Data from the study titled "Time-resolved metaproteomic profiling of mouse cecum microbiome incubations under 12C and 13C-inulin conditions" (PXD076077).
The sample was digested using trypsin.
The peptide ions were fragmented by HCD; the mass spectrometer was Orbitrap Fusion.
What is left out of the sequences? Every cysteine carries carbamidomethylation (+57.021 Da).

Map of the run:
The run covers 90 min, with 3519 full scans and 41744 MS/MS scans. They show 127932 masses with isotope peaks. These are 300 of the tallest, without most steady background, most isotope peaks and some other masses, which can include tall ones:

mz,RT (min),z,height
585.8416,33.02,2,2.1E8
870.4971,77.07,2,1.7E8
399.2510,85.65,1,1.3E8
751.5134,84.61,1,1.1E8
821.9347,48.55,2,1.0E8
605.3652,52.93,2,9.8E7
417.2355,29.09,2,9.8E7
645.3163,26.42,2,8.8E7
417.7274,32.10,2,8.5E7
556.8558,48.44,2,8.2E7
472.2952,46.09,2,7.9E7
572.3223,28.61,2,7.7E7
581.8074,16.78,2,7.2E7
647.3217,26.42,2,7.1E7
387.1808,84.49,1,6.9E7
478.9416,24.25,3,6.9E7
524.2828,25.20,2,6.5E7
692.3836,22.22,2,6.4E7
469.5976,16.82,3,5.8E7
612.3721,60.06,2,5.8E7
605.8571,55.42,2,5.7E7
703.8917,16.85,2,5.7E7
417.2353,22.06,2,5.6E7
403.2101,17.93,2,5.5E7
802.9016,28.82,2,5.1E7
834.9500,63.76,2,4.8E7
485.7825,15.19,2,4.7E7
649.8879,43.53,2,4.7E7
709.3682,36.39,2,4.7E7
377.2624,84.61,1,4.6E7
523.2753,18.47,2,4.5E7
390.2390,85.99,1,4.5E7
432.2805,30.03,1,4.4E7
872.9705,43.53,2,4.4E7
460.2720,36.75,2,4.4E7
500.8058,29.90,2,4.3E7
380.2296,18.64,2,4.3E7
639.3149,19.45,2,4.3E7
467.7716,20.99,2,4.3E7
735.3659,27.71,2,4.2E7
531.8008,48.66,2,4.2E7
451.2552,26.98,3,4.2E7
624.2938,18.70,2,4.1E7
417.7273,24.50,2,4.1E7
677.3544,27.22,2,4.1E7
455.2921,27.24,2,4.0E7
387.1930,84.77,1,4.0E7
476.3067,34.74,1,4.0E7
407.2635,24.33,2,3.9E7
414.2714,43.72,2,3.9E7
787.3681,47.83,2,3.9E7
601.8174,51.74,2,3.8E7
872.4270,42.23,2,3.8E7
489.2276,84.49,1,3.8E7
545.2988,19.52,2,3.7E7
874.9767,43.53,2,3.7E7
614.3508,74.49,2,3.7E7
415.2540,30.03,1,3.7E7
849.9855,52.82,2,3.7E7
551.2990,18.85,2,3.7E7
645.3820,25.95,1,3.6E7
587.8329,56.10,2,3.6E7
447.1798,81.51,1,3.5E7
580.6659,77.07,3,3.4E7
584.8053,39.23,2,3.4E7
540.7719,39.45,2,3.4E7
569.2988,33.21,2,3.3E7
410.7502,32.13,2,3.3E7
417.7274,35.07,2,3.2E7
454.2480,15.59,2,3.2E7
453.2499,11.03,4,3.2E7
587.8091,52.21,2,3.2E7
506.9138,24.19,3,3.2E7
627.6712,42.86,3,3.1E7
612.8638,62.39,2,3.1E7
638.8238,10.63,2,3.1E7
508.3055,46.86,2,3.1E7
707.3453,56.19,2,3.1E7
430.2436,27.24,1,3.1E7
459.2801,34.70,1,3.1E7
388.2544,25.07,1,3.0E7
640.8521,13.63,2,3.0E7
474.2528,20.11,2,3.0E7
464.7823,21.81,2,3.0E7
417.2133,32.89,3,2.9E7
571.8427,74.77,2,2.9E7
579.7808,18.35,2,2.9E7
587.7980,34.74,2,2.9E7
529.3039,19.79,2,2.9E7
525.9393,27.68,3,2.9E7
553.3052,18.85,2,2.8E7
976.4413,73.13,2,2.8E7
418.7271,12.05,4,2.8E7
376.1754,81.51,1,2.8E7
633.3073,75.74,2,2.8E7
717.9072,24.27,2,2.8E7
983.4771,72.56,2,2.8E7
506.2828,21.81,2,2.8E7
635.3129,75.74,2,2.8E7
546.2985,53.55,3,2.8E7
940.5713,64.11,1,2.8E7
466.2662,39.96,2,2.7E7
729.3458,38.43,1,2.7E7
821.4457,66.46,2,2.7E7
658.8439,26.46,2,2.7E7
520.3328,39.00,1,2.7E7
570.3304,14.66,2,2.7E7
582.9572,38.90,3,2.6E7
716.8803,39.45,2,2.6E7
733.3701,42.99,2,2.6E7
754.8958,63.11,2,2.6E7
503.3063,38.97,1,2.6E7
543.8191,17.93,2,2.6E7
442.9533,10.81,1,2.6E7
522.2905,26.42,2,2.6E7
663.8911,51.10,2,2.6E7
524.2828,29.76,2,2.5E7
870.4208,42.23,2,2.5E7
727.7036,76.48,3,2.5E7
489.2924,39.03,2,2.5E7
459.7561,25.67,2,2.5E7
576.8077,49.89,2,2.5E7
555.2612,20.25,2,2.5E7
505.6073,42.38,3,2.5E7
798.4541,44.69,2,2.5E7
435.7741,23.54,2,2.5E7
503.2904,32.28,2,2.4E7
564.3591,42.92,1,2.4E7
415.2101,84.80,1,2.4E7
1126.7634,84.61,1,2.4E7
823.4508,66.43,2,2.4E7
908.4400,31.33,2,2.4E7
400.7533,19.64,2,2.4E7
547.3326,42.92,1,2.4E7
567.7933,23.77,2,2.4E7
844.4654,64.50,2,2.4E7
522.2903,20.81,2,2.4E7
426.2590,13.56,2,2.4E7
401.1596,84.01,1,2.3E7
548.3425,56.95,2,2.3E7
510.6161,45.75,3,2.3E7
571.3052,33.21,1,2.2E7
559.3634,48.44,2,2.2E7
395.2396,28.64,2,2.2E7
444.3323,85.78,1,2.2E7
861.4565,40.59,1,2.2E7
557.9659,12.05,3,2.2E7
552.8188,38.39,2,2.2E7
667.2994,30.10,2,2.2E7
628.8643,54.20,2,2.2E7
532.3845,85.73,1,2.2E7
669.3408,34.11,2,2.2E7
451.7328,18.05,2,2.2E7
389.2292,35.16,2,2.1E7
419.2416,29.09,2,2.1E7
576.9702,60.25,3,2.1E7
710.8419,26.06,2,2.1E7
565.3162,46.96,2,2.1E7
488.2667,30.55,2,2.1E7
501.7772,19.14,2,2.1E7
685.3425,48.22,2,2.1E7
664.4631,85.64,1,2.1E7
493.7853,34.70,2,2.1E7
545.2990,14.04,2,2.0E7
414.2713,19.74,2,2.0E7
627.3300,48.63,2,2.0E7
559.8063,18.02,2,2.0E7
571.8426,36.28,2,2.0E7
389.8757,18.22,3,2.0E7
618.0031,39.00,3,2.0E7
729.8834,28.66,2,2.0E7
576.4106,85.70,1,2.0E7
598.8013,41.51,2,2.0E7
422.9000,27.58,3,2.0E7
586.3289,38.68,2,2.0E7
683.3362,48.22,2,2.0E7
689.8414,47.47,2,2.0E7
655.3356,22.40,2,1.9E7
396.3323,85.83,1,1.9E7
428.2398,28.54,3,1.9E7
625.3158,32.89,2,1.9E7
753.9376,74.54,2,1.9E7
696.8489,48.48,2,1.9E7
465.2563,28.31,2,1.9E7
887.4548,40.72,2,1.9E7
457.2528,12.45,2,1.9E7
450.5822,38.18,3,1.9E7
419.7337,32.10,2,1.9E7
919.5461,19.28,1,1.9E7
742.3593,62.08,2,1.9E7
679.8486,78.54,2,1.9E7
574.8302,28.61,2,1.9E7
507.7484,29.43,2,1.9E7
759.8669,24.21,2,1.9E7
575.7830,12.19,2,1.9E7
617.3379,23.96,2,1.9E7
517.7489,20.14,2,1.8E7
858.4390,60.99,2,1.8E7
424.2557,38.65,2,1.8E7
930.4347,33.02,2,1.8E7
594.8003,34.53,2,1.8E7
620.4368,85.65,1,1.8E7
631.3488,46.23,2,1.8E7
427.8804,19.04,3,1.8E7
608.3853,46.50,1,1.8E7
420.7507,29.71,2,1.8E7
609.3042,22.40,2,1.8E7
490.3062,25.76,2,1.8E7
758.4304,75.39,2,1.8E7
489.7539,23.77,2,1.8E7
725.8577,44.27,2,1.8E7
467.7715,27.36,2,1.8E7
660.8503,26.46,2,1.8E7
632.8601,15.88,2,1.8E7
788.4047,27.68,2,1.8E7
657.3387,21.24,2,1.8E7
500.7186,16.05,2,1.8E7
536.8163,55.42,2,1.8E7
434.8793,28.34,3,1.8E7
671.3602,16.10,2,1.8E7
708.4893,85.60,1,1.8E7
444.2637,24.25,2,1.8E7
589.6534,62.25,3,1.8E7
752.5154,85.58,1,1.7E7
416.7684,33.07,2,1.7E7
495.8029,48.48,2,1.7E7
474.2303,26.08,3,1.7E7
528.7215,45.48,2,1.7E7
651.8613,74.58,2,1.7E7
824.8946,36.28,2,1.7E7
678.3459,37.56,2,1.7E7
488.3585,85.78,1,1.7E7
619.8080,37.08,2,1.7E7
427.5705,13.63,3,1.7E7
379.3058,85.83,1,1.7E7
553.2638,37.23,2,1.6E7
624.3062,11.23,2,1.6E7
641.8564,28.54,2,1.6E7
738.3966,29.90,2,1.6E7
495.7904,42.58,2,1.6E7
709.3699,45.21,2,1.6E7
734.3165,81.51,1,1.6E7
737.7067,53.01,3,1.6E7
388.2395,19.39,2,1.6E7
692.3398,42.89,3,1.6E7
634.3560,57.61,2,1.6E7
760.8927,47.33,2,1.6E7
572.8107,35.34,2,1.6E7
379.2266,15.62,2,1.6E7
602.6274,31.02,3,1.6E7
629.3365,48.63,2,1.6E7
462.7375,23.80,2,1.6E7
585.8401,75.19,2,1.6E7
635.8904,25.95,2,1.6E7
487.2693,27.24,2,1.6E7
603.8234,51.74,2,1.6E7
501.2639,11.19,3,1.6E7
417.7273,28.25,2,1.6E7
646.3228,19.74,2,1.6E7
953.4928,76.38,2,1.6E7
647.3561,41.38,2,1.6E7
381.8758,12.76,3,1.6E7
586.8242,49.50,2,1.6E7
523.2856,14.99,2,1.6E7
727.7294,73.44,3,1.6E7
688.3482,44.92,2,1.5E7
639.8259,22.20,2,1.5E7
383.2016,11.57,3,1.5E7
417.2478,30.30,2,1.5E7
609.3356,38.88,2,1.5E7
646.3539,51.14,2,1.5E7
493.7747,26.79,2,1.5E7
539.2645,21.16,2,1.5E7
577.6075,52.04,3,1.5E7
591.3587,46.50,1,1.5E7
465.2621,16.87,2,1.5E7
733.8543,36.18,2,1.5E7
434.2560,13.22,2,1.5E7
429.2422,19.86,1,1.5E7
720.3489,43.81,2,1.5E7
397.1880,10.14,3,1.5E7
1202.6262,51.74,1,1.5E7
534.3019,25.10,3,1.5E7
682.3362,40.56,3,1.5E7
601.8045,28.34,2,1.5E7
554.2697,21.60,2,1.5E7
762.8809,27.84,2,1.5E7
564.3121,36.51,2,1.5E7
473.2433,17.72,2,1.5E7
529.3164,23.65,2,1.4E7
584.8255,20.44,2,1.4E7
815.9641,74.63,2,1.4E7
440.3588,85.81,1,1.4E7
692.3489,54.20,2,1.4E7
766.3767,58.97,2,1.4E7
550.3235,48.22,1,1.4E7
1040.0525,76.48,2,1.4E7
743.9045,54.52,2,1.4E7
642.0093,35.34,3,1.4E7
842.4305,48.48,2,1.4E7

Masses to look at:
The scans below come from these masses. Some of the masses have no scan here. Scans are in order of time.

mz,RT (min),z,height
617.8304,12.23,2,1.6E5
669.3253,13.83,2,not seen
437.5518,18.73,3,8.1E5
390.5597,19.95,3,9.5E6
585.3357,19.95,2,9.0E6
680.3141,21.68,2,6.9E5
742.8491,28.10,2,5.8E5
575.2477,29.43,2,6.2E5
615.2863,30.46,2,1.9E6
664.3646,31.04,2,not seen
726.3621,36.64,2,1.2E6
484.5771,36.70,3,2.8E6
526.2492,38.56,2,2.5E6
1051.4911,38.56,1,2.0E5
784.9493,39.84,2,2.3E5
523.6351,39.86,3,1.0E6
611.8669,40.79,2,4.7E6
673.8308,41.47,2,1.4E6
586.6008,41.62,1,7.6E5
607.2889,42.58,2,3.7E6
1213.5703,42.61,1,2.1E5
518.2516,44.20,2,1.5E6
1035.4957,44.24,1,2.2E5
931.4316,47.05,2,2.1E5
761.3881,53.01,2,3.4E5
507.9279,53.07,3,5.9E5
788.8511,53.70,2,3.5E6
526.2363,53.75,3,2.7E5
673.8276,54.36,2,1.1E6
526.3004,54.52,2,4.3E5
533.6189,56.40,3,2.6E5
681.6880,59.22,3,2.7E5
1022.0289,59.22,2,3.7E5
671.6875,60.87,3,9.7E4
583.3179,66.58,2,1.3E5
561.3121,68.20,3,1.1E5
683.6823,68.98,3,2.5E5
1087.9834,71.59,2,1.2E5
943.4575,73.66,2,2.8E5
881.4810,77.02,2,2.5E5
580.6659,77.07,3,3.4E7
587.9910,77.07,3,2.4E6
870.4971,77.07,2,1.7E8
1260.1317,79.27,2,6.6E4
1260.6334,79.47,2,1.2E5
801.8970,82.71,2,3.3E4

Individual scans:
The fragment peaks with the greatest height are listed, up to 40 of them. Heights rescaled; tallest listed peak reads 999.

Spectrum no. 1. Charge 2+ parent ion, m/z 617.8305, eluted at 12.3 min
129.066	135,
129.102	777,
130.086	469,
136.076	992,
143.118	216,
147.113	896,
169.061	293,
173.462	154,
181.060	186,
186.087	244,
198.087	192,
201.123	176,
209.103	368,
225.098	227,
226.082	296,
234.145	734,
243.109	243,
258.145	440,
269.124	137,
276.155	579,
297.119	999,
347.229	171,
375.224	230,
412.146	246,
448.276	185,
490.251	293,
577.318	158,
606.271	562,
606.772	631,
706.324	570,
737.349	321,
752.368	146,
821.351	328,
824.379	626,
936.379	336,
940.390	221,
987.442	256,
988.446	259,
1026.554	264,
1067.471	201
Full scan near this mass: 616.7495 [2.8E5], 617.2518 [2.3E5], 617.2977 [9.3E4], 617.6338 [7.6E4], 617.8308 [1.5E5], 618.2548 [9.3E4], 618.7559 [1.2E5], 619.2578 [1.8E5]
Fragment matches: no ion series assigned
Proposed peptides: unknown

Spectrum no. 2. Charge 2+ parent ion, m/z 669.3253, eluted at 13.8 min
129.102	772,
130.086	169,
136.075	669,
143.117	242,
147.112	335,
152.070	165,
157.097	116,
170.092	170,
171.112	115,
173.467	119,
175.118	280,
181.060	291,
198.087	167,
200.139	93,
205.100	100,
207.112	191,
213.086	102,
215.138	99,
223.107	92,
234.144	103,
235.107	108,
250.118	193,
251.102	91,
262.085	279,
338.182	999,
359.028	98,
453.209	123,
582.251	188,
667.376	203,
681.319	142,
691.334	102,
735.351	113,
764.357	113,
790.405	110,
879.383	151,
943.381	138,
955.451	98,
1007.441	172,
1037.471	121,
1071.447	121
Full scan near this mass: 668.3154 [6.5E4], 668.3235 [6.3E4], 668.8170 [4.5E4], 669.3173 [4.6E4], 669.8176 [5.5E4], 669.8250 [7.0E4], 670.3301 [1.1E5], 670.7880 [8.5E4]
Fragment matches: 147.11 -> y1 +K; 735.35 -> y7; 1037.47 -> y11; 171.11 -> b2 +GL; 129.10 -> y1-H2O; 130.09 -> y1-NH3; 955.45 -> b11-H2O; 143.12 -> a2
Proposed peptides:
- GLQSSGAGLSDSEK selected as M+2 | 80%
- other | 20%

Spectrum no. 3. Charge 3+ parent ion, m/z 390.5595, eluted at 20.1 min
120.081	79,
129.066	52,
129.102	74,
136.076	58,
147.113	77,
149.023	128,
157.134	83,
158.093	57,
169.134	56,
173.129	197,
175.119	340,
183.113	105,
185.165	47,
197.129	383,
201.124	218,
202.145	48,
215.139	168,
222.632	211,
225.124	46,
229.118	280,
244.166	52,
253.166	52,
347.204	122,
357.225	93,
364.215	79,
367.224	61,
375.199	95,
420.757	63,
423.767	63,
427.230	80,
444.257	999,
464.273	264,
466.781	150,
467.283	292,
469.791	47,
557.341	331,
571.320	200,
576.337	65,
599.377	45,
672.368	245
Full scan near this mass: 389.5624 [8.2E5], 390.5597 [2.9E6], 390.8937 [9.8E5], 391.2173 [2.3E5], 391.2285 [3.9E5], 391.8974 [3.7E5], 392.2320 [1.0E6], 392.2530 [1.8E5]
Fragment matches: 175.12 -> y1 +R; 375.20 -> y3 +AE; 571.32 -> y5 +PV; 364.22 -> y6²⁺ +R; 420.76 -> y7²⁺ +L; 464.27 -> y8²⁺ +S; 158.09 -> y1-NH3; 225.12 -> b2-H2O; 215.14 -> a2; 357.23 -> int. SLR
Proposed peptides:
- ELSLRPVAER | 99%

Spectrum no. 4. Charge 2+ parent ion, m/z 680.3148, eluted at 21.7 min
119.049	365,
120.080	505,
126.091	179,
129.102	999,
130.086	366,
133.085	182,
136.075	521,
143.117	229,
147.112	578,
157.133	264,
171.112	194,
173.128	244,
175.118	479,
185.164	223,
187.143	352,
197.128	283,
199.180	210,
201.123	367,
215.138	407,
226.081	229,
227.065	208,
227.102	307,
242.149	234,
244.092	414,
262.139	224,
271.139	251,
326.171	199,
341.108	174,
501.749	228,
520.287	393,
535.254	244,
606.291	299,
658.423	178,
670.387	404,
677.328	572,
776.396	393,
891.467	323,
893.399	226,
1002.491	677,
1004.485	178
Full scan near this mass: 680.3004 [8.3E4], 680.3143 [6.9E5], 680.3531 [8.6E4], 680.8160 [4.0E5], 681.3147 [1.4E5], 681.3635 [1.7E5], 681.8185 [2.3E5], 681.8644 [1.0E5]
Fragment matches: 147.11 -> y1 +K; 262.14 -> y2 +D; 535.25 -> y4 +CL; 606.29 -> y5 +A; 677.33 -> y6 +A; 776.40 -> y7 +V; 1002.49 -> y9 +PE; 501.75 -> y9²⁺; 244.09 -> b2 +QD; 129.10 -> y1-H2O; 130.09 -> y1-NH3; 226.08 -> b2-H2O; 227.07 -> b2-NH3; 341.11 -> b3-NH3; 242.15 -> int. VAA; 326.17 -> int. PEV
Proposed peptides:
- QDNPEVAACLDK | 99%

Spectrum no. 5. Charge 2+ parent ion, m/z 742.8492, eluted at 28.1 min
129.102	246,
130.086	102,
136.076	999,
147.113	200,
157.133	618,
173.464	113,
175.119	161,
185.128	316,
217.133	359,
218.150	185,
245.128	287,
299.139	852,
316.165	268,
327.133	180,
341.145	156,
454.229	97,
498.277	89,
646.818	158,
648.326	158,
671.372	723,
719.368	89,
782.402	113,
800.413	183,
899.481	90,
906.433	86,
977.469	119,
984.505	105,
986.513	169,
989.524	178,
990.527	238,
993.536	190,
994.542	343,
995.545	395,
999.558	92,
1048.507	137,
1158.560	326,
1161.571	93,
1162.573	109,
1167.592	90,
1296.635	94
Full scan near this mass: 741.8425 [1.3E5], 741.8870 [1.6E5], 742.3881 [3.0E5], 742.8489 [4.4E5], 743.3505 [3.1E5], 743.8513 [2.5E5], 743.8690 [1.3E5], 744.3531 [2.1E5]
Fragment matches: 147.11 -> y1 +K; 218.15 -> y2 +A; 671.37 -> y7; 800.41 -> y8 +E; 899.48 -> y9 +V; 986.51 -> y10 +S; 1158.56 -> y12 +GD; 327.13 -> b2 +YY; 129.10 -> y1-H2O; 130.09 -> y1-NH3; 782.40 -> y8-H2O; 299.14 -> a2; 157.13 -> int. IA-CO; 185.13 -> int. IA; 341.15 -> int. EPGG; 454.23 -> int. PGGEI; 136.08 -> Y immonium
Proposed peptides:
- YYGDSVEPGGEIAK | 99%

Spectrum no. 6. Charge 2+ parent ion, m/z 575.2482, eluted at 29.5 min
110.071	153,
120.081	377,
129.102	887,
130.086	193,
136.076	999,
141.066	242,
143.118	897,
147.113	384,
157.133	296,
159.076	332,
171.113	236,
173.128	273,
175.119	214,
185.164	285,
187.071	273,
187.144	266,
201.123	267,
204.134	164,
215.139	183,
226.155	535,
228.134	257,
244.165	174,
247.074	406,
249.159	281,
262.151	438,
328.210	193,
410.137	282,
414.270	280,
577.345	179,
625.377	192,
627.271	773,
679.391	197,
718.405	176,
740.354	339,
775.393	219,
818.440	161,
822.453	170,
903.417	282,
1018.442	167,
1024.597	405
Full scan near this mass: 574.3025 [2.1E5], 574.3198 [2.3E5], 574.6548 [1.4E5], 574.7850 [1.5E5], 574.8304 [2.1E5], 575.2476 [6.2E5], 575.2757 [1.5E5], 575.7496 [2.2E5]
Fragment matches: 175.12 -> y1 +R; 262.15 -> y2 +S; 627.27 -> y5 +SYD; 740.35 -> y6 +I; 903.42 -> y7 +Y; 1018.44 -> y8 +D; 247.07 -> b2 +MD; 410.14 -> b3 +Y; 136.08 -> Y immonium
Proposed peptides:
- MDYISYDSR | 99%

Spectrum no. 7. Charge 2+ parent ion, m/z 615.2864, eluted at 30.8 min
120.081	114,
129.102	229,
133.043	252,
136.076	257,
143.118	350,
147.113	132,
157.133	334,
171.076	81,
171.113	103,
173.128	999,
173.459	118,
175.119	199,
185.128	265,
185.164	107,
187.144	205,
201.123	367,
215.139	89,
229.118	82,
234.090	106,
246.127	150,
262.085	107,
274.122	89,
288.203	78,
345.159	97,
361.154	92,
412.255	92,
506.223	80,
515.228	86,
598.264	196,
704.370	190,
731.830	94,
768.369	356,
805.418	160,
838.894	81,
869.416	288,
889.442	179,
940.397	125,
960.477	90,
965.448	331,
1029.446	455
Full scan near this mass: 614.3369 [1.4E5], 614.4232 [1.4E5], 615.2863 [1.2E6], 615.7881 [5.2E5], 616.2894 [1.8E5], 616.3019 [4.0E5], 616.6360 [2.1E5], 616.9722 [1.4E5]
Fragment matches: 175.12 -> y1 +R; 598.26 -> y4 +EM[Oxidation]F; 768.37 -> y6 +GI; 869.42 -> y7 +T; 1029.45 -> y8 +C; 515.23 -> y8²⁺; 201.12 -> b2 +TV; 361.15 -> b3 +C; 704.37 -> y6-CH4SO; 805.42 -> y7-CH4SO; 965.45 -> y8-CH4SO; 506.22 -> y8-H2O²⁺; 173.13 -> a2; 143.12 -> int. GI-CO; 171.11 -> int. GI; 234.09 -> int. CT-CO; 262.09 -> int. CT; 120.08 -> F immonium; 133.04 -> C(cam) immonium
Proposed peptides:
- TVCTGIEM[Oxidation]FR | 99%

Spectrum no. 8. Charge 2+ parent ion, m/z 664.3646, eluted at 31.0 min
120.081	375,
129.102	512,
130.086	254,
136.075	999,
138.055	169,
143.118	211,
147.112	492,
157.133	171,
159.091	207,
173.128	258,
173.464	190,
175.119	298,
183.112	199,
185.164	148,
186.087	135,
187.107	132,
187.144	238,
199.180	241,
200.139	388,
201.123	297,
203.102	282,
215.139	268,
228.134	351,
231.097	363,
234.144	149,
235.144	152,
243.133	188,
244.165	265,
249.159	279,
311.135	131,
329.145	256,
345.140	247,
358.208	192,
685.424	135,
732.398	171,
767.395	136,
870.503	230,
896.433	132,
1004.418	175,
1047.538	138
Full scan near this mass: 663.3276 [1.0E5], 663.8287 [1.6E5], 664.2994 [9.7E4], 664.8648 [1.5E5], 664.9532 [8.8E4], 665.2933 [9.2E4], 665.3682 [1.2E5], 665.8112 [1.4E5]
Fragment matches: 147.11 -> y1 +K; 244.17 -> y2 +P; 358.21 -> y3 +N; 685.42 -> y6 +TLI; 870.50 -> y8 +NA; 231.10 -> b2 +TE; 345.14 -> b3 +N; 129.10 -> y1-H2O; 130.09 -> y1-NH3; 203.10 -> a2
Proposed peptides:
- TENINATLINPK | 99%

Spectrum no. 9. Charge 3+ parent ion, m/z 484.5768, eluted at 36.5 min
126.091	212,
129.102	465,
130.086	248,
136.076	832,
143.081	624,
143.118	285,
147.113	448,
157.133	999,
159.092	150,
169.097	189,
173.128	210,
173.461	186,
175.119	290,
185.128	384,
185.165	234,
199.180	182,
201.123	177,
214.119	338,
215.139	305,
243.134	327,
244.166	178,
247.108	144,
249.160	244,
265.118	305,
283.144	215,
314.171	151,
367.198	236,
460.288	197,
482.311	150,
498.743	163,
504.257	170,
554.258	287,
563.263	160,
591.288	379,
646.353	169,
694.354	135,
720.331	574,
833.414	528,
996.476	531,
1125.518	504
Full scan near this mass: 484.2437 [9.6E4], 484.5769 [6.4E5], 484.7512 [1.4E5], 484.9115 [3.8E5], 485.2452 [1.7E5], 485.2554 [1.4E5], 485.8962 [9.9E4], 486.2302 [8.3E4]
Fragment matches: 147.11 -> y1 +K; 367.20 -> y3 +GY; 504.26 -> y4 +H; 591.29 -> y5 +S; 720.33 -> y6 +E; 833.41 -> y7 +L; 996.48 -> y8 +Y; 498.74 -> y8²⁺; 1125.52 -> y9 +E; 563.26 -> y9²⁺; 143.08 -> b2 +AA; 214.12 -> b3 +A; 129.10 -> y1-H2O; 130.09 -> y1-NH3; 554.26 -> y9-H2O²⁺; 157.13 -> int. AI-CO; 185.13 -> int. AI; 215.14 -> int. IE-CO; 243.13 -> int. IE; 314.17 -> int. AIE; 136.08 -> Y immonium
Proposed peptides:
- AAAIEYLESHGYK | 99%

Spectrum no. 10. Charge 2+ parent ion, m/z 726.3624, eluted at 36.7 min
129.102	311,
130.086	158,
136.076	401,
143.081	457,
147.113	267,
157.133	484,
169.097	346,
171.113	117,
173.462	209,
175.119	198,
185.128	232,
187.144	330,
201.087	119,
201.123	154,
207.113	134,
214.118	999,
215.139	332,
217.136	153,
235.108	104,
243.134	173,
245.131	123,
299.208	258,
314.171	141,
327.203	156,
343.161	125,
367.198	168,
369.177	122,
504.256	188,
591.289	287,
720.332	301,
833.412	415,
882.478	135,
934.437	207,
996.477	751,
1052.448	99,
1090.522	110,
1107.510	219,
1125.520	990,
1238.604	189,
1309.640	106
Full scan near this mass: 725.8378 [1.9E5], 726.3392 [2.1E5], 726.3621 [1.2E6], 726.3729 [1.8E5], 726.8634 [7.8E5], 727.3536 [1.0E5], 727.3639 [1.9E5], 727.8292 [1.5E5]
Same neutral mass as scan 9, in a different charge state and at about the same time. Recurring here: scan 9's y1, y3, y4, y5, y6, y7, y8 and y9.
Fragment matches: 147.11 -> y1 +K; 367.20 -> y3 +GY; 504.26 -> y4 +H; 591.29 -> y5 +S; 720.33 -> y6 +E; 833.41 -> y7 +L; 996.48 -> y8 +Y; 1125.52 -> y9 +E; 1238.60 -> y10 +I; 1309.64 -> y11 +A; 143.08 -> b2 +AA; 214.12 -> b3 +A; 327.20 -> b4 +I; 129.10 -> y1-H2O; 130.09 -> y1-NH3; 1107.51 -> y9-H2O; 299.21 -> a4; 157.13 -> int. AI-CO; 185.13 -> int. AI; 215.14 -> int. IE-CO; 243.13 -> int. IE; 314.17 -> int. AIE; 136.08 -> Y immonium
Proposed peptides:
- AAAIEYLESHGYK | 99%

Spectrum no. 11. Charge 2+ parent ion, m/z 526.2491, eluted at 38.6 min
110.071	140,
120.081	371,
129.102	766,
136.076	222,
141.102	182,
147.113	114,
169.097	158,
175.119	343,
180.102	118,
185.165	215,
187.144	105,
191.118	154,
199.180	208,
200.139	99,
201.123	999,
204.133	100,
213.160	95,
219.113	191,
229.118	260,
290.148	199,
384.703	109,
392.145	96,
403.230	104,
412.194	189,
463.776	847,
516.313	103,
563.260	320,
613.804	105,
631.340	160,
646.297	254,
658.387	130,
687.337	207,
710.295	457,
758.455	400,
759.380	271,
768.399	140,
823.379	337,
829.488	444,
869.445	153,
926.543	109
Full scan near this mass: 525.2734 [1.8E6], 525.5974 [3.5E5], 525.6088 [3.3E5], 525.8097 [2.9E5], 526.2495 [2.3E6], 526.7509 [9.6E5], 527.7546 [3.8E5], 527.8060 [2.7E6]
Fragment matches: 175.12 -> y1 +R; 290.15 -> y2 +D; 403.23 -> y3 +L; 563.26 -> y4 +C; 710.30 -> y5 +M[Oxidation]; 823.38 -> y6 +I; 412.19 -> y6²⁺; 229.12 -> b2 +DI; 646.30 -> y5-CH4SO; 759.38 -> y6-CH4SO; 201.12 -> a2
Proposed peptides:
- DIIM[Oxidation]CLDR | 99%

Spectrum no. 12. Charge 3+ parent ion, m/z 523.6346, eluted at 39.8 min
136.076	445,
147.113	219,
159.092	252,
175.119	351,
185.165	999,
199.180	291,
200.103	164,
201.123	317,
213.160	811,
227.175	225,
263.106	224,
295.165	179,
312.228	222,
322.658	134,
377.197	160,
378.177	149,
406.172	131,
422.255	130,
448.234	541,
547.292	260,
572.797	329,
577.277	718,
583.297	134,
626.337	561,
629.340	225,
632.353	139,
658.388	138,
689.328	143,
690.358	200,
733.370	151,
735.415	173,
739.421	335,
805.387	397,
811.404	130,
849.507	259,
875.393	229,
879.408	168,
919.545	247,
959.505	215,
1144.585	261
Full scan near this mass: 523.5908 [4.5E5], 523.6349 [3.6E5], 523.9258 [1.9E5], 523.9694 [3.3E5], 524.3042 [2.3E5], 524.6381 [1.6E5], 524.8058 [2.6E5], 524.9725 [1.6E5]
Fragment matches: 175.12 -> y1 +R; 626.34 -> y6; 739.42 -> y7 +I; 959.51 -> y9 +GY; 1144.59 -> y12 +GGA; 572.80 -> y12²⁺; 629.34 -> y13²⁺ +I; 735.42 -> y15²⁺ +LV; 213.16 -> b2 +VL; 312.23 -> b3 +V; 185.17 -> a2; 136.08 -> Y immonium
Proposed peptides:
- VLVIGGAGYIGSHAVR | 99%
Probable co-eluting peptide: M[Oxidation]KDLNAADIEAAMR (3+, m/z 522.25): 377.20 -> y3; 448.23 -> y4; 577.28 -> y5; 689.33 -> b6; 690.36 -> y6; 805.39 -> y7; 875.39 -> b8

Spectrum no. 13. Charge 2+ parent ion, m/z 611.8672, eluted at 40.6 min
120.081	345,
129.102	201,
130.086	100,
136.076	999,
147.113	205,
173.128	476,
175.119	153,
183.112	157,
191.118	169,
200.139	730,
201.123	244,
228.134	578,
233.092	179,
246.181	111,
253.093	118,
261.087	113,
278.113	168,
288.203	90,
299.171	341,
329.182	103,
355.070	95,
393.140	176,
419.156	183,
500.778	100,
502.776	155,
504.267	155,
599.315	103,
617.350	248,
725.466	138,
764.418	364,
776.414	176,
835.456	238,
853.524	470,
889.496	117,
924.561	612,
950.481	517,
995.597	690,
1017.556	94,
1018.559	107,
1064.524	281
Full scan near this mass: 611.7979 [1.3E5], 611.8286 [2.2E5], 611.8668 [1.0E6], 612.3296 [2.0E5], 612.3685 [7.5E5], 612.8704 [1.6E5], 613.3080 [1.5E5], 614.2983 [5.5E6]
Fragment matches: 175.12 -> y1 +R; 288.20 -> y2 +L; 725.47 -> y6; 853.52 -> y8 +GA; 924.56 -> y9 +A; 995.60 -> y10 +A; 228.13 -> b2 +NL; 299.17 -> b3 +A; 200.14 -> a2
Proposed peptides:
- NLAAGANPIILR | 65%
- NIAAGANPIILR | 35%
The sequence fits with Ile and with Leu.

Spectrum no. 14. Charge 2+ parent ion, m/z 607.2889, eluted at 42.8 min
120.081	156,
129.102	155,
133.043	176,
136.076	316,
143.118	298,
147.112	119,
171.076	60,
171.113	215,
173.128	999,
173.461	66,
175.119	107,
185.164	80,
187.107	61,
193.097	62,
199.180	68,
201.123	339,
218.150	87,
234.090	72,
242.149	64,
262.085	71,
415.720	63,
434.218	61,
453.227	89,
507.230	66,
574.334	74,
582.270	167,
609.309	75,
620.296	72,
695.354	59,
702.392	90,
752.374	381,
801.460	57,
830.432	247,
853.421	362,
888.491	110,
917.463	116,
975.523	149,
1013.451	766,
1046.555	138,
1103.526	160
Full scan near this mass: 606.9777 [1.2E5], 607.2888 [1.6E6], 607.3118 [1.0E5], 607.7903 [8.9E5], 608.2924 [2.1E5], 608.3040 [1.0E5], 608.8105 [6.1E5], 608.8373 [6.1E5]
Relative to scan 7, this peptide measures about 15.99 Da lighter. Shared peaks include that scan's b2 and y1. Shifted by that mass, divided by the ion's charge: scan 7's y4 to 582.27, y6 to 752.37, y7 to 853.42, y8 to 1013.45, y8²⁺ to 507.23.
Fragment matches: 175.12 -> y1 +R; 453.23 -> y3 +MF; 582.27 -> y4 +E; 695.35 -> y5 +I; 752.37 -> y6 +G; 853.42 -> y7 +T; 1013.45 -> y8 +C; 507.23 -> y8²⁺; 201.12 -> b2 +TV; 173.13 -> a2; 143.12 -> int. GI-CO; 171.11 -> int. GI; 234.09 -> int. CT-CO; 262.09 -> int. CT; 120.08 -> F immonium; 133.04 -> C(cam) immonium
Proposed peptides:
- TVCTGIEMFR | 99%

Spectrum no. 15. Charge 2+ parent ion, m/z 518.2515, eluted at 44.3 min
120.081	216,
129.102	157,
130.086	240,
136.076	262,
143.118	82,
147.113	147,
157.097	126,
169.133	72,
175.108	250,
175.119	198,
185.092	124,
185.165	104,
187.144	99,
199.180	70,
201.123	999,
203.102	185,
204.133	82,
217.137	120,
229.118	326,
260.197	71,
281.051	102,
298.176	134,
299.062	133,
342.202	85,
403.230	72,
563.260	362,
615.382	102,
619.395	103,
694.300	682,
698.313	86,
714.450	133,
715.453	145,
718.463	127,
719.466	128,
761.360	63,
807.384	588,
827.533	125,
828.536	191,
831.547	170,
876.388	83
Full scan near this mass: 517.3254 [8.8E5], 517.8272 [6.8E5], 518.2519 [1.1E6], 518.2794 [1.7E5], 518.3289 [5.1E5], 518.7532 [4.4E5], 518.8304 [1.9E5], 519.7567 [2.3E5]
Relative to scan 11, this peptide measures about 16.00 Da lighter. Recurring here: scan 11's b2, y1, y3 and y4. Moved by the same mass: that scan's y5 to 694.30, y6 to 807.38.
Fragment matches: 175.12 -> y1 +R; 403.23 -> y3 +LD; 563.26 -> y4 +C; 694.30 -> y5 +M; 807.38 -> y6 +I; 229.12 -> b2 +DI; 342.20 -> b3 +I; 201.12 -> a2
Proposed peptides:
- DIIMCLDR | 98%

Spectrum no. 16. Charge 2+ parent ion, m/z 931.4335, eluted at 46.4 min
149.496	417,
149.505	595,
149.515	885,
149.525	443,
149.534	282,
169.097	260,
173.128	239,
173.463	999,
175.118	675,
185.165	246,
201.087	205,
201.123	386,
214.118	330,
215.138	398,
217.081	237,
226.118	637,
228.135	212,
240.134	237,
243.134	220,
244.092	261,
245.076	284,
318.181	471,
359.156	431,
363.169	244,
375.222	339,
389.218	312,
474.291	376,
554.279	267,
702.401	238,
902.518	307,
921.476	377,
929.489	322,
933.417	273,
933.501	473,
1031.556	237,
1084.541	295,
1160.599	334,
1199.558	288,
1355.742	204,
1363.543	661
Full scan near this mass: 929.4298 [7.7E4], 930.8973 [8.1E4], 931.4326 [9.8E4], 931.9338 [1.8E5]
Fragment matches: 375.22 -> y3 +VEK; 474.29 -> y4 +V; 702.40 -> y6 +EV; 902.52 -> y8 +SI; 1031.56 -> y9 +E; 1160.60 -> y10 +E; 214.12 -> b3 +AAA
Proposed peptides:
- AAAEDDEEESIEVVVEK | 90%

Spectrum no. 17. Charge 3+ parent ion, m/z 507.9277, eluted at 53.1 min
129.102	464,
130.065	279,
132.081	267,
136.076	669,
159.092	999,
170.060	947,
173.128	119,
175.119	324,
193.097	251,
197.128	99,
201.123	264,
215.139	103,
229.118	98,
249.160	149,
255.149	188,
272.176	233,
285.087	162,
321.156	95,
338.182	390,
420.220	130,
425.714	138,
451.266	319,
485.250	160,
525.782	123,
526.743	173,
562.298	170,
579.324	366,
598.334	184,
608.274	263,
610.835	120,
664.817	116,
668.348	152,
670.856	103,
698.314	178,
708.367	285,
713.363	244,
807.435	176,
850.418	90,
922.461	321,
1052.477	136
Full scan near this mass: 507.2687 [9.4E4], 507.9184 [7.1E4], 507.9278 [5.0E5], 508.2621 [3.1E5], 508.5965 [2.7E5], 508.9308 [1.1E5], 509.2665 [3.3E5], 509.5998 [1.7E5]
Fragment matches: 175.12 -> y1 +R; 338.18 -> y2 +Y; 451.27 -> y3 +I; 579.32 -> y4 +Q; 708.37 -> y5 +E; 807.44 -> y6 +V; 922.46 -> y7 +D; 525.78 -> y8²⁺ +K; 610.84 -> y10²⁺ +GL; 668.35 -> y11²⁺ +D; 321.16 -> y2-NH3; 562.30 -> y4-NH3; 698.31 -> b6-NH3; 201.12 -> int. VE-CO; 229.12 -> int. VE; 136.08 -> Y immonium; 159.09 -> W immonium
Proposed peptides:
- WDGLKDVEQIYR | 99%

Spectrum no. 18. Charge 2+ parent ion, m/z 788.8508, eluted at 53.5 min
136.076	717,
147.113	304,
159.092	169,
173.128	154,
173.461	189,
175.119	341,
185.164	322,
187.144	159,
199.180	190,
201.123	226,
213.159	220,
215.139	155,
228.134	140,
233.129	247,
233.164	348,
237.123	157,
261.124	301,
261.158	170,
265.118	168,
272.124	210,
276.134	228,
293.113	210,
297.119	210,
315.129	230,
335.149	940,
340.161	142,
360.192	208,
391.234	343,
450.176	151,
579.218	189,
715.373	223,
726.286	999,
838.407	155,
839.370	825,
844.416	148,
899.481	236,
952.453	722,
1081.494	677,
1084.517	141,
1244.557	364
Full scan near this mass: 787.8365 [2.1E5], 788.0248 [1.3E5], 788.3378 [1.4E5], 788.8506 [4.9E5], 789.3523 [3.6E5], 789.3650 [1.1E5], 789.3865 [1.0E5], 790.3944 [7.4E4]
Fragment matches: 175.12 -> y1 +R; 335.15 -> y2 +C; 450.18 -> y3 +D; 579.22 -> y4 +E; 726.29 -> y5 +F; 839.37 -> y6 +I; 952.45 -> y7 +L; 1081.49 -> y8 +E; 1244.56 -> y9 +Y; 315.13 -> b4-H2O; 233.16 -> int. IF-CO; 237.12 -> int. TY-CO; 261.16 -> int. IF; 265.12 -> int. TY; 293.11 -> int. YE; 136.08 -> Y immonium
Proposed peptides:
- GSSTYELIFEDCR | 99%

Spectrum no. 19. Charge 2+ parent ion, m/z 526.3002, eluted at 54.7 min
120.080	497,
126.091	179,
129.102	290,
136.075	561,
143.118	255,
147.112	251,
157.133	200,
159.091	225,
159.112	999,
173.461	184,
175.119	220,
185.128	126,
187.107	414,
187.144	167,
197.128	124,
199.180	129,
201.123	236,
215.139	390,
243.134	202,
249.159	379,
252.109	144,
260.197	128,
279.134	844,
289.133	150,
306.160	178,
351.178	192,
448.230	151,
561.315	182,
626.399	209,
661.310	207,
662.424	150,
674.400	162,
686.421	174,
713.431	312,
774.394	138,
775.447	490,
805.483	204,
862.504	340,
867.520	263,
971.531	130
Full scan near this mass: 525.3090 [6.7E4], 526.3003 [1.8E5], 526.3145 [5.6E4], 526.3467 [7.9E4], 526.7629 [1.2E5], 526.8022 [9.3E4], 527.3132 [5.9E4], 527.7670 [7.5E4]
Fragment matches: 175.12 -> y1 +R; 448.23 -> y3 +WS; 561.32 -> y4 +I; 674.40 -> y5 +L; 775.45 -> y6 +T; 249.16 -> a2; 136.08 -> Y immonium; 159.09 -> W immonium
Proposed peptides:
- LYTLIWSR | 98%

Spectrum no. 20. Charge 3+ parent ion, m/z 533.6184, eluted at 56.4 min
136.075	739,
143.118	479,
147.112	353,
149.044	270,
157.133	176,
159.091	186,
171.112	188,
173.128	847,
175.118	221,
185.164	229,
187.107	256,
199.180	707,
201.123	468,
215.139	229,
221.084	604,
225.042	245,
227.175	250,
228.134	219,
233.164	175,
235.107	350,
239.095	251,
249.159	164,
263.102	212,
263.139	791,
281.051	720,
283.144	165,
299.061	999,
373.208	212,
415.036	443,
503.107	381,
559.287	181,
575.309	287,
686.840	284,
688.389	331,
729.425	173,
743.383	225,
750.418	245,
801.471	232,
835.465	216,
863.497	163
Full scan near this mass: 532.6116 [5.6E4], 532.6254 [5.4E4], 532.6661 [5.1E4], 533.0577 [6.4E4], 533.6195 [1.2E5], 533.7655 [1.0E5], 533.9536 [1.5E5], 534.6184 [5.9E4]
Fragment matches: 147.11 -> y1 +K; 373.21 -> y3 +PE; 187.11 -> y3²⁺; 559.29 -> y4 +W; 686.84 -> y11²⁺; 743.38 -> y12²⁺ +L; 227.18 -> b2 +LL; 199.18 -> a2; 159.09 -> W immonium
Proposed peptides:
- LLNDLDKLDWPEK | 90%

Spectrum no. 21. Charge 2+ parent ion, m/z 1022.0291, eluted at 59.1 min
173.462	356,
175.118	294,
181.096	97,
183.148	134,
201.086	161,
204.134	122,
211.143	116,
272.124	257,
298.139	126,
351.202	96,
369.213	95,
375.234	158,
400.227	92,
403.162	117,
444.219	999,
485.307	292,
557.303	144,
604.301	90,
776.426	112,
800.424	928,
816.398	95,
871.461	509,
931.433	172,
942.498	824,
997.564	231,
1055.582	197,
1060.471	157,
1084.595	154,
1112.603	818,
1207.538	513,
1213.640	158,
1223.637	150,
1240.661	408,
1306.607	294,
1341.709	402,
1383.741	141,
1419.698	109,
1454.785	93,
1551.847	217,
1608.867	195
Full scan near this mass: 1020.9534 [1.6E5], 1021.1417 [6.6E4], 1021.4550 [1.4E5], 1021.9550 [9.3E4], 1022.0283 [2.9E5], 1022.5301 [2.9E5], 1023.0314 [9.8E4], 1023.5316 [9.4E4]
Fragment matches: 175.12 -> y1 +R; 375.23 -> y3 +LS; 604.30 -> y5 +ND; 800.42 -> y7 +PV; 871.46 -> y8 +A; 942.50 -> y9 +A; 1055.58 -> y10 +I; 1112.60 -> y11 +G; 1240.66 -> y12 +Q; 1341.71 -> y13 +T; 1454.79 -> y14 +I; 1551.85 -> y15 +P; 776.43 -> y15²⁺; 1608.87 -> y16 +G; 201.09 -> b2 +AE; 272.12 -> b3 +A; 1223.64 -> y12-NH3; 183.15 -> int. PI-CO; 211.14 -> int. PI; 369.21 -> int. GPIT
Proposed peptides:
- AEAYGPITQGIAAPVNDLSR | 99%

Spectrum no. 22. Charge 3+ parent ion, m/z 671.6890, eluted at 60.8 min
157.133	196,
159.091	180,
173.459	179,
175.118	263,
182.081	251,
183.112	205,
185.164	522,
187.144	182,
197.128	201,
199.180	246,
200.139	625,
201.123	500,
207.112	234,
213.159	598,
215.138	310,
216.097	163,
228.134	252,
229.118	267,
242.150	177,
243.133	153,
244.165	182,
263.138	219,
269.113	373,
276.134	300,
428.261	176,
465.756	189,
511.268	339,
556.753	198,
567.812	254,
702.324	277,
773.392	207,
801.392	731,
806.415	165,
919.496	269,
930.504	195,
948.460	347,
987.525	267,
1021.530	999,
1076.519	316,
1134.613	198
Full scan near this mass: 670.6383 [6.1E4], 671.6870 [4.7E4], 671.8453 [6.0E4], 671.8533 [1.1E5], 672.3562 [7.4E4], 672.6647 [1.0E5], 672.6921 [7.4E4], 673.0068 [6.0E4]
Fragment matches: 930.50 -> y8; 465.76 -> y8²⁺; 987.53 -> y9 +G; 228.13 -> b2 +NL; 200.14 -> a2
Proposed peptides:
- NLPCTVIEVGPCVVTQVK | 60%
- other | 40%

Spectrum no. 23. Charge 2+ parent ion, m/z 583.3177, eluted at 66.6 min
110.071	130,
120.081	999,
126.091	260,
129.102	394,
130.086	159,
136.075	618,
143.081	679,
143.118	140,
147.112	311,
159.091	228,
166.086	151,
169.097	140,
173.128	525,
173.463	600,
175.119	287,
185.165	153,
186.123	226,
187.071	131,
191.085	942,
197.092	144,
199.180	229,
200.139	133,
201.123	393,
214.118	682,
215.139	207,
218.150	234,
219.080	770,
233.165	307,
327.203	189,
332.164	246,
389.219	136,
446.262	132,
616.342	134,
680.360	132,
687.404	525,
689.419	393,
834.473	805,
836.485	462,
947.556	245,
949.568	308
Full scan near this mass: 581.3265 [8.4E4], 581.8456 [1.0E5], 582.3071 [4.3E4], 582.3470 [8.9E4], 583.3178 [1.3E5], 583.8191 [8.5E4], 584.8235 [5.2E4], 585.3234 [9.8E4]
Fragment matches: 147.11 -> y1 +K; 218.15 -> y2 +A; 446.26 -> y4 +LD; 687.40 -> y7 +GAI; 834.47 -> y8 +F; 947.56 -> y9 +I; 219.08 -> b2 +SM; 332.16 -> b3 +I; 129.10 -> y1-H2O; 130.09 -> y1-NH3; 200.14 -> y2-H2O; 201.12 -> y2-NH3; 191.09 -> a2; 187.07 -> int. DA; 389.22 -> int. IFGA; 120.08 -> F immonium
Proposed peptides:
- SMIFGAILDAK | 99%

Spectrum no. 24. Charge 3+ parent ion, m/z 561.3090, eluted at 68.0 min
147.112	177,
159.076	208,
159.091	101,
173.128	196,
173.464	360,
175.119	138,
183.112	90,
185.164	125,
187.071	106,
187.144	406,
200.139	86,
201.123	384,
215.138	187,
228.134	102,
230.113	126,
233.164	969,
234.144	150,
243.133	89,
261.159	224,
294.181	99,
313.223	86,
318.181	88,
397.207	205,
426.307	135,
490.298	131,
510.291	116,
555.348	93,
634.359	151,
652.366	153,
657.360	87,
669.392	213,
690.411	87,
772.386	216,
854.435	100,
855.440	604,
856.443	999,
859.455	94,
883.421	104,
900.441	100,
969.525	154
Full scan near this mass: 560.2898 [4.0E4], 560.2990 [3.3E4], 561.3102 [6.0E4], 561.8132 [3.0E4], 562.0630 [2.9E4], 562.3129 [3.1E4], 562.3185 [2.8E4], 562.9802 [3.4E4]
Fragment matches: 147.11 -> y1 +K; 234.14 -> y2 +S; 397.21 -> y3 +Y; 510.29 -> y4 +L; 657.36 -> y5 +F; 772.39 -> y6 +D; 900.44 -> y7 +Q; 200.14 -> b2 +KA; 313.22 -> b3 +I; 426.31 -> b4 +I; 555.35 -> b5 +E; 669.39 -> b6 +N; 883.42 -> y7-NH3; 183.11 -> b2-NH3; 652.37 -> b6-NH3; 634.36 -> b11-H2O²⁺
Proposed peptides:
- KAIIENLQDFLYSK | 99%

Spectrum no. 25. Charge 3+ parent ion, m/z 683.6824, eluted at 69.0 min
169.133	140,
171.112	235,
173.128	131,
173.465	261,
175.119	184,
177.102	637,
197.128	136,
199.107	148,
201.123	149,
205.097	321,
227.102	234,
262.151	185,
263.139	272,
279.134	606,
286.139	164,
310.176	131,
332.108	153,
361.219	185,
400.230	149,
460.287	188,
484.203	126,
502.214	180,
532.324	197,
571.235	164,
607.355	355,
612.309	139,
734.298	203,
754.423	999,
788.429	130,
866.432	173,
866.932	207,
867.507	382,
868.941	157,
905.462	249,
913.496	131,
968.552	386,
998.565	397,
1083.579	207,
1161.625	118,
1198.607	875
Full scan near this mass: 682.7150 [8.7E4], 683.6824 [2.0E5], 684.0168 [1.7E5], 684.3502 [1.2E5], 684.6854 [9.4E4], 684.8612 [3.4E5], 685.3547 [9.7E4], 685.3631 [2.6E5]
Fragment matches: 310.18 -> y2 +YK; 788.43 -> y6; 998.57 -> y8 +PL; 1161.63 -> y9 +Y; 866.43 -> y15²⁺; 205.10 -> b2 +GF; 177.10 -> a2; 866.93 -> y15²⁺ 13C
Proposed peptides:
- GFLPESGAEYPLDIHLYK | 45%
- GFLPESGAEYPLDIHIYK | 45%
The sequence fits with Ile and with Leu.

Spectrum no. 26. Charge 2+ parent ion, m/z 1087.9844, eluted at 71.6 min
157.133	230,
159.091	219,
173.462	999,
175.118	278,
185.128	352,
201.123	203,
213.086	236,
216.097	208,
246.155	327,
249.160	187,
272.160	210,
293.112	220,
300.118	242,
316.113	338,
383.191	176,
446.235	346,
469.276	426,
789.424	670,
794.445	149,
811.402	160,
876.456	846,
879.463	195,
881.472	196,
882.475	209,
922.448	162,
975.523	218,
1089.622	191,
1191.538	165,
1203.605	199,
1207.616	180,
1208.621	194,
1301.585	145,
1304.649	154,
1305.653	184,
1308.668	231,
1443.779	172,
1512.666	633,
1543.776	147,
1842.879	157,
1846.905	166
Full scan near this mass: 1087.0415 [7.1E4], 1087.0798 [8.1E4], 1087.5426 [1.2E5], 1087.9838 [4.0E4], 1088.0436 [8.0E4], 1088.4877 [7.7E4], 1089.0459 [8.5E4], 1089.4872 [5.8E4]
Fragment matches: 811.40 -> y6; 1512.67 -> y13; 316.11 -> b3 +EDA
Proposed peptides:
- EDAIAYPDMSGVDQYMEIK | 30%
- EDAIAYPDMSGVDQYMELK | 30%
- other | 40%
The sequence fits with Ile and with Leu.

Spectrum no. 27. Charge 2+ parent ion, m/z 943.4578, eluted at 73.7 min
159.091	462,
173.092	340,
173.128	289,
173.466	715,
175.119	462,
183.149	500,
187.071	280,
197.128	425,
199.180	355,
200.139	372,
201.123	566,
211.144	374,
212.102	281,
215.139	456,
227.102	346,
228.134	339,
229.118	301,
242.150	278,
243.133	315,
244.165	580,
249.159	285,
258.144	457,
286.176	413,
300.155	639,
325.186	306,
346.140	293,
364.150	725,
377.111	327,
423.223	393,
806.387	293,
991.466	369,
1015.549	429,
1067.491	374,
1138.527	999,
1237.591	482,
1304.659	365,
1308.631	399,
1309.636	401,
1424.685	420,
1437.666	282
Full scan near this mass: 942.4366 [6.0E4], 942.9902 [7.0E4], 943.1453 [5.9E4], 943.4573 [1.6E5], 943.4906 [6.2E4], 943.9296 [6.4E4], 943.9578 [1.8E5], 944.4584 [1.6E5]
Fragment matches: 423.22 -> y3 +FEK; 1067.49 -> y9; 1138.53 -> y10 +A; 1237.59 -> y11 +V; 1308.63 -> y12 +A; 1437.67 -> y13 +E; 173.09 -> b2 +TA; 286.18 -> b3 +I; 258.14 -> y2-H2O; 242.15 -> int. AVA; 300.16 -> int. EAV; 346.14 -> int. YEA-H2O; 364.15 -> int. YEA; 1309.64 -> y12 13C
Proposed peptides:
- TAIYEAVAETDDALFEK | 99%

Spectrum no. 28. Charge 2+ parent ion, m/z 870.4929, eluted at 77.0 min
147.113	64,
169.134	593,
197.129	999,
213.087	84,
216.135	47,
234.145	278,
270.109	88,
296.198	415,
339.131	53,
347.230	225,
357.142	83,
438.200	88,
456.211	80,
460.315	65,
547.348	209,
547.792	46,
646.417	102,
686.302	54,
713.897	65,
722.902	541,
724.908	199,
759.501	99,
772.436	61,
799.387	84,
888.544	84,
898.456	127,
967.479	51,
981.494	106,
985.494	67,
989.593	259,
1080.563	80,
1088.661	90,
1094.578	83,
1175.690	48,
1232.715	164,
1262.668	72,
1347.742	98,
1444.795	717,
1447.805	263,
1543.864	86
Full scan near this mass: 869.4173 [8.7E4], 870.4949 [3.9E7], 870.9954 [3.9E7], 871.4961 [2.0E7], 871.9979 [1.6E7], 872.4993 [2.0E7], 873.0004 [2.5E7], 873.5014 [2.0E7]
Fragment matches: 147.11 -> y1 +K; 234.15 -> y2 +S; 347.23 -> y3 +L; 460.32 -> y4 +I; 547.35 -> y5 +S; 646.42 -> y6 +V; 759.50 -> y7 +L; 888.54 -> y8 +E; 989.59 -> y9 +T; 1088.66 -> y10 +V; 1175.69 -> y11 +S; 1232.72 -> y12 +G; 1347.74 -> y13 +D; 1444.80 -> y14 +P; 722.90 -> y14²⁺; 1543.86 -> y15 +V; 772.44 -> y15²⁺; 197.13 -> b2 +VP; 296.20 -> b3 +V; 981.49 -> b10; 1094.58 -> b11 +L; 216.14 -> y2-H2O; 713.90 -> y14-H2O²⁺; 1262.67 -> b13-H2O; 169.13 -> a2; 213.09 -> int. PD; 270.11 -> int. PDG; 357.14 -> int. PDGS; 456.21 -> int. PDGSV
Proposed peptides:
- VPVPDGSVTELVSILSK | 99%

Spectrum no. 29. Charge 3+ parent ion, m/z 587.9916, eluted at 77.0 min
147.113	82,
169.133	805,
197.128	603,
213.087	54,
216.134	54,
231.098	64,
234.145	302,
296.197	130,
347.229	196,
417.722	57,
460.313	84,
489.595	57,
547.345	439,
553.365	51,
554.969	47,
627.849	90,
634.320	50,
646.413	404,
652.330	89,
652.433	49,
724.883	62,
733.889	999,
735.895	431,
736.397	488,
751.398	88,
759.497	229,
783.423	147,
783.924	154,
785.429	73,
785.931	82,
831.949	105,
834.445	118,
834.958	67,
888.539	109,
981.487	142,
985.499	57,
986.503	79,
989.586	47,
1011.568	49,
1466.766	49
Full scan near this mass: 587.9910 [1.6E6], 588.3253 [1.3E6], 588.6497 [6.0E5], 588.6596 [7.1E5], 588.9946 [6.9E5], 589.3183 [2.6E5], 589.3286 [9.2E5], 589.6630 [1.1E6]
Relative to scan 28, the neutral mass is about 21.98 Da heavier. Recurring here: scan 28's b3, y1, y2, y3, y4, y5, y6 and y7. Moved by the same mass, divided by the ion's charge: that scan's y9 to 1011.57, y14 to 1466.77, y14²⁺ to 733.89, y15²⁺ to 783.42.
Fragment matches: 147.11 -> y1 +K; 234.15 -> y2 +S; 347.23 -> y3 +L; 460.31 -> y4 +I; 547.35 -> y5 +S; 646.41 -> y6 +V; 759.50 -> y7 +L; 1011.57 -> y9 +TE[Cation:Na]; 627.85 -> y12²⁺ +GSV; 1466.77 -> y14 +PD; 733.89 -> y14²⁺; 489.60 -> y14³⁺; 783.42 -> y15²⁺ +V; 831.95 -> y16²⁺ +P; 554.97 -> y16³⁺; 197.13 -> b2 +VP; 296.20 -> b3 +V; 652.33 -> b7; 751.40 -> b8 +V; 216.13 -> y2-H2O; 724.88 -> y14-H2O²⁺; 634.32 -> b7-H2O; 169.13 -> a2; 213.09 -> int. PD; 783.92 -> y15²⁺ 13C
Proposed peptides:
- VPVPDGSVTELVSILSK, carrying a sodium ion in place of a proton (+21.982 Da) at an undetermined site | 90%

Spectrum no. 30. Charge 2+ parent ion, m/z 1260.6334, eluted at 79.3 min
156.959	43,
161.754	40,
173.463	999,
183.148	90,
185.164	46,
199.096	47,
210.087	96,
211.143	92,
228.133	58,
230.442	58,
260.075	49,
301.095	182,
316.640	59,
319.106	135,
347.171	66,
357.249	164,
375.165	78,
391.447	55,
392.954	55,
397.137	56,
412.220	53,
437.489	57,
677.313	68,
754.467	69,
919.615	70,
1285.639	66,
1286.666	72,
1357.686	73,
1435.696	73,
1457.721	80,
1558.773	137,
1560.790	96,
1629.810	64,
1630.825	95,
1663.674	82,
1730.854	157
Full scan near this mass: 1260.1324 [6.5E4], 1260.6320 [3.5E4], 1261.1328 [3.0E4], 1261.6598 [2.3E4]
Fragment matches: 357.25 -> y3 +PLK; 1285.64 -> y10; 1457.72 -> y12 +TA; 1558.77 -> y13 +T; 1629.81 -> y14 +A; 1730.85 -> y15 +T; 319.11 -> b3 +ASC; 301.10 -> b3-H2O; 1630.83 -> y14 13C
Proposed peptides:
- ASCFPILTATTAMTELYYQPLK selected as M+1 | 90%

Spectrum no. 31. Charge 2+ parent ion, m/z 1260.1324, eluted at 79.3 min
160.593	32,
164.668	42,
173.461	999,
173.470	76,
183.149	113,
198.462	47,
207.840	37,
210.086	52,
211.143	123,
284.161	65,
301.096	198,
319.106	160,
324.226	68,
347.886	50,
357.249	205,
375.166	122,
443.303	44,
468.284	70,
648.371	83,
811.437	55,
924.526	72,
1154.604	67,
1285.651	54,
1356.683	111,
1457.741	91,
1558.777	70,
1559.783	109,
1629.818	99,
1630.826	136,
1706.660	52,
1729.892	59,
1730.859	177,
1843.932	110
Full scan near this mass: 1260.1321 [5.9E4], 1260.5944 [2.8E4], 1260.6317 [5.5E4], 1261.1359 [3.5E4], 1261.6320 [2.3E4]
Fragment matches: 357.25 -> y3 +PLK; 648.37 -> y5 +YQ; 811.44 -> y6 +Y; 924.53 -> y7 +L; 1154.60 -> y9 +TE; 1285.65 -> y10 +M; 1356.68 -> y11 +A; 1457.74 -> y12 +T; 1558.78 -> y13 +T; 1629.82 -> y14 +A; 1730.86 -> y15 +T; 1843.93 -> y16 +L; 319.11 -> b3 +ASC; 468.28 -> y4-NH3; 301.10 -> b3-H2O; 183.15 -> int. PI-CO; 211.14 -> int. PI; 324.23 -> int. PIL; 1559.78 -> y13 13C; 1630.83 -> y14 13C
Proposed peptides:
- ASCFPILTATTAMTELYYQPLK | 99%

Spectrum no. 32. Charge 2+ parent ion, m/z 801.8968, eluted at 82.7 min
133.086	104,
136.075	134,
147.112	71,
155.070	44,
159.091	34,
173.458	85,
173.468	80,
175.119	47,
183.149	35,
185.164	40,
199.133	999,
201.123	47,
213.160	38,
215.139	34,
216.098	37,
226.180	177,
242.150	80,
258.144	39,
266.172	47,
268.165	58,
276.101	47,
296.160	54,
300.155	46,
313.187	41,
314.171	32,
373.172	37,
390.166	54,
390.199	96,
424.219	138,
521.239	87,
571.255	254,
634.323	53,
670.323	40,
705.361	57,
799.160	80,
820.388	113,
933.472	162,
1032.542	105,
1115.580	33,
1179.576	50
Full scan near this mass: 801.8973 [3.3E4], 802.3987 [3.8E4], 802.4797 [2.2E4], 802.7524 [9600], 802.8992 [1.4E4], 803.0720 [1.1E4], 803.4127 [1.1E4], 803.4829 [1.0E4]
Fragment matches: 147.11 -> y1 +K; 390.20 -> y3 +NE; 521.24 -> y4 +M; 634.32 -> y5 +L; 705.36 -> y6 +A; 820.39 -> y7 +D; 933.47 -> y8 +I; 1032.54 -> y9 +V; 1179.58 -> y10 +M[Oxidation]; 296.16 -> b3 +[Gln->pyro-Glu]-QAI; 424.22 -> b4 +Q; 571.26 -> b5 +M[Oxidation]; 670.32 -> b6 +V; 258.14 -> y2-H2O; 373.17 -> y3-NH3; 1115.58 -> y10-CH4SO; 268.17 -> a3; 300.16 -> int. IDA; 313.19 -> int. AIQ
Proposed peptides:
- [Gln->pyro-Glu]-QAIQM[Oxidation]VIDALMNEK | 99%

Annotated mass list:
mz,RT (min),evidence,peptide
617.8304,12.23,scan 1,unassigned
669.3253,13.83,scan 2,GLQSSGAGLSDSEK selected as M+2 (uncertain)
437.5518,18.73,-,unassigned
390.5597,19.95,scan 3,ELSLRPVAER
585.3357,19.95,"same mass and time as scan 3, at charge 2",ELSLRPVAER
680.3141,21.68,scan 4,QDNPEVAACLDK
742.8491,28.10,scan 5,YYGDSVEPGGEIAK
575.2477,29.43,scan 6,MDYISYDSR
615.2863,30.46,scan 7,TVCTGIEM[Oxidation]FR
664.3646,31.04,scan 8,TENINATLINPK
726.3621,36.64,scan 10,AAAIEYLESHGYK
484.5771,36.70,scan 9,AAAIEYLESHGYK
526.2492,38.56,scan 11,DIIM[Oxidation]CLDR
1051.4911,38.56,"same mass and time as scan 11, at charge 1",DIIM[Oxidation]CLDR
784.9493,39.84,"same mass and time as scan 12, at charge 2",VLVIGGAGYIGSHAVR
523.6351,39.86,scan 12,VLVIGGAGYIGSHAVR
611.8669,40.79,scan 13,NLAAGANPIILR (I or L uncertain)
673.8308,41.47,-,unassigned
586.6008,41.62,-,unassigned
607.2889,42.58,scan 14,TVCTGIEMFR
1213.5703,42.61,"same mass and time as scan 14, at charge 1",TVCTGIEMFR
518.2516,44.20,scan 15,DIIMCLDR
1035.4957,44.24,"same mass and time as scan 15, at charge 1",DIIMCLDR
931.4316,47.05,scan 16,AAAEDDEEESIEVVVEK
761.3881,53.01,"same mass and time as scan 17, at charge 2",WDGLKDVEQIYR
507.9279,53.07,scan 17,WDGLKDVEQIYR
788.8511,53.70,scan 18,GSSTYELIFEDCR
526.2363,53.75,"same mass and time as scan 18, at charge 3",GSSTYELIFEDCR
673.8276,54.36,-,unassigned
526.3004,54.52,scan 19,LYTLIWSR
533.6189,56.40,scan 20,LLNDLDKLDWPEK
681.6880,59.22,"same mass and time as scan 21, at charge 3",AEAYGPITQGIAAPVNDLSR
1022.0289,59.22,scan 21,AEAYGPITQGIAAPVNDLSR
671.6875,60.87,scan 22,NLPCTVIEVGPCVVTQVK (uncertain)
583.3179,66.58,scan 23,SMIFGAILDAK
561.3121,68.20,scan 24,KAIIENLQDFLYSK
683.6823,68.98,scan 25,GFLPESGAEYPLDIHLYK (I or L uncertain)
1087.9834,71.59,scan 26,EDAIAYPDMSGVDQYMEIK (only a guess)
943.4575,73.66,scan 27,TAIYEAVAETDDALFEK
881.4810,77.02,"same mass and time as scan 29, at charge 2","VPVPDGSVTELVSILSK and a sodium ion in place of a proton (+21.982 Da), position not fixed by the fragments"
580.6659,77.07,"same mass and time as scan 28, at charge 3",VPVPDGSVTELVSILSK
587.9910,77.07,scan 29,"VPVPDGSVTELVSILSK plus a sodium ion in place of a proton (+21.982 Da), site not determined"
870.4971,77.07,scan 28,VPVPDGSVTELVSILSK
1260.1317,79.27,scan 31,ASCFPILTATTAMTELYYQPLK
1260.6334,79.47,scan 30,ASCFPILTATTAMTELYYQPLK selected as M+1
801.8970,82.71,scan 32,[Gln->pyro-Glu]-QAIQM[Oxidation]VIDALMNEK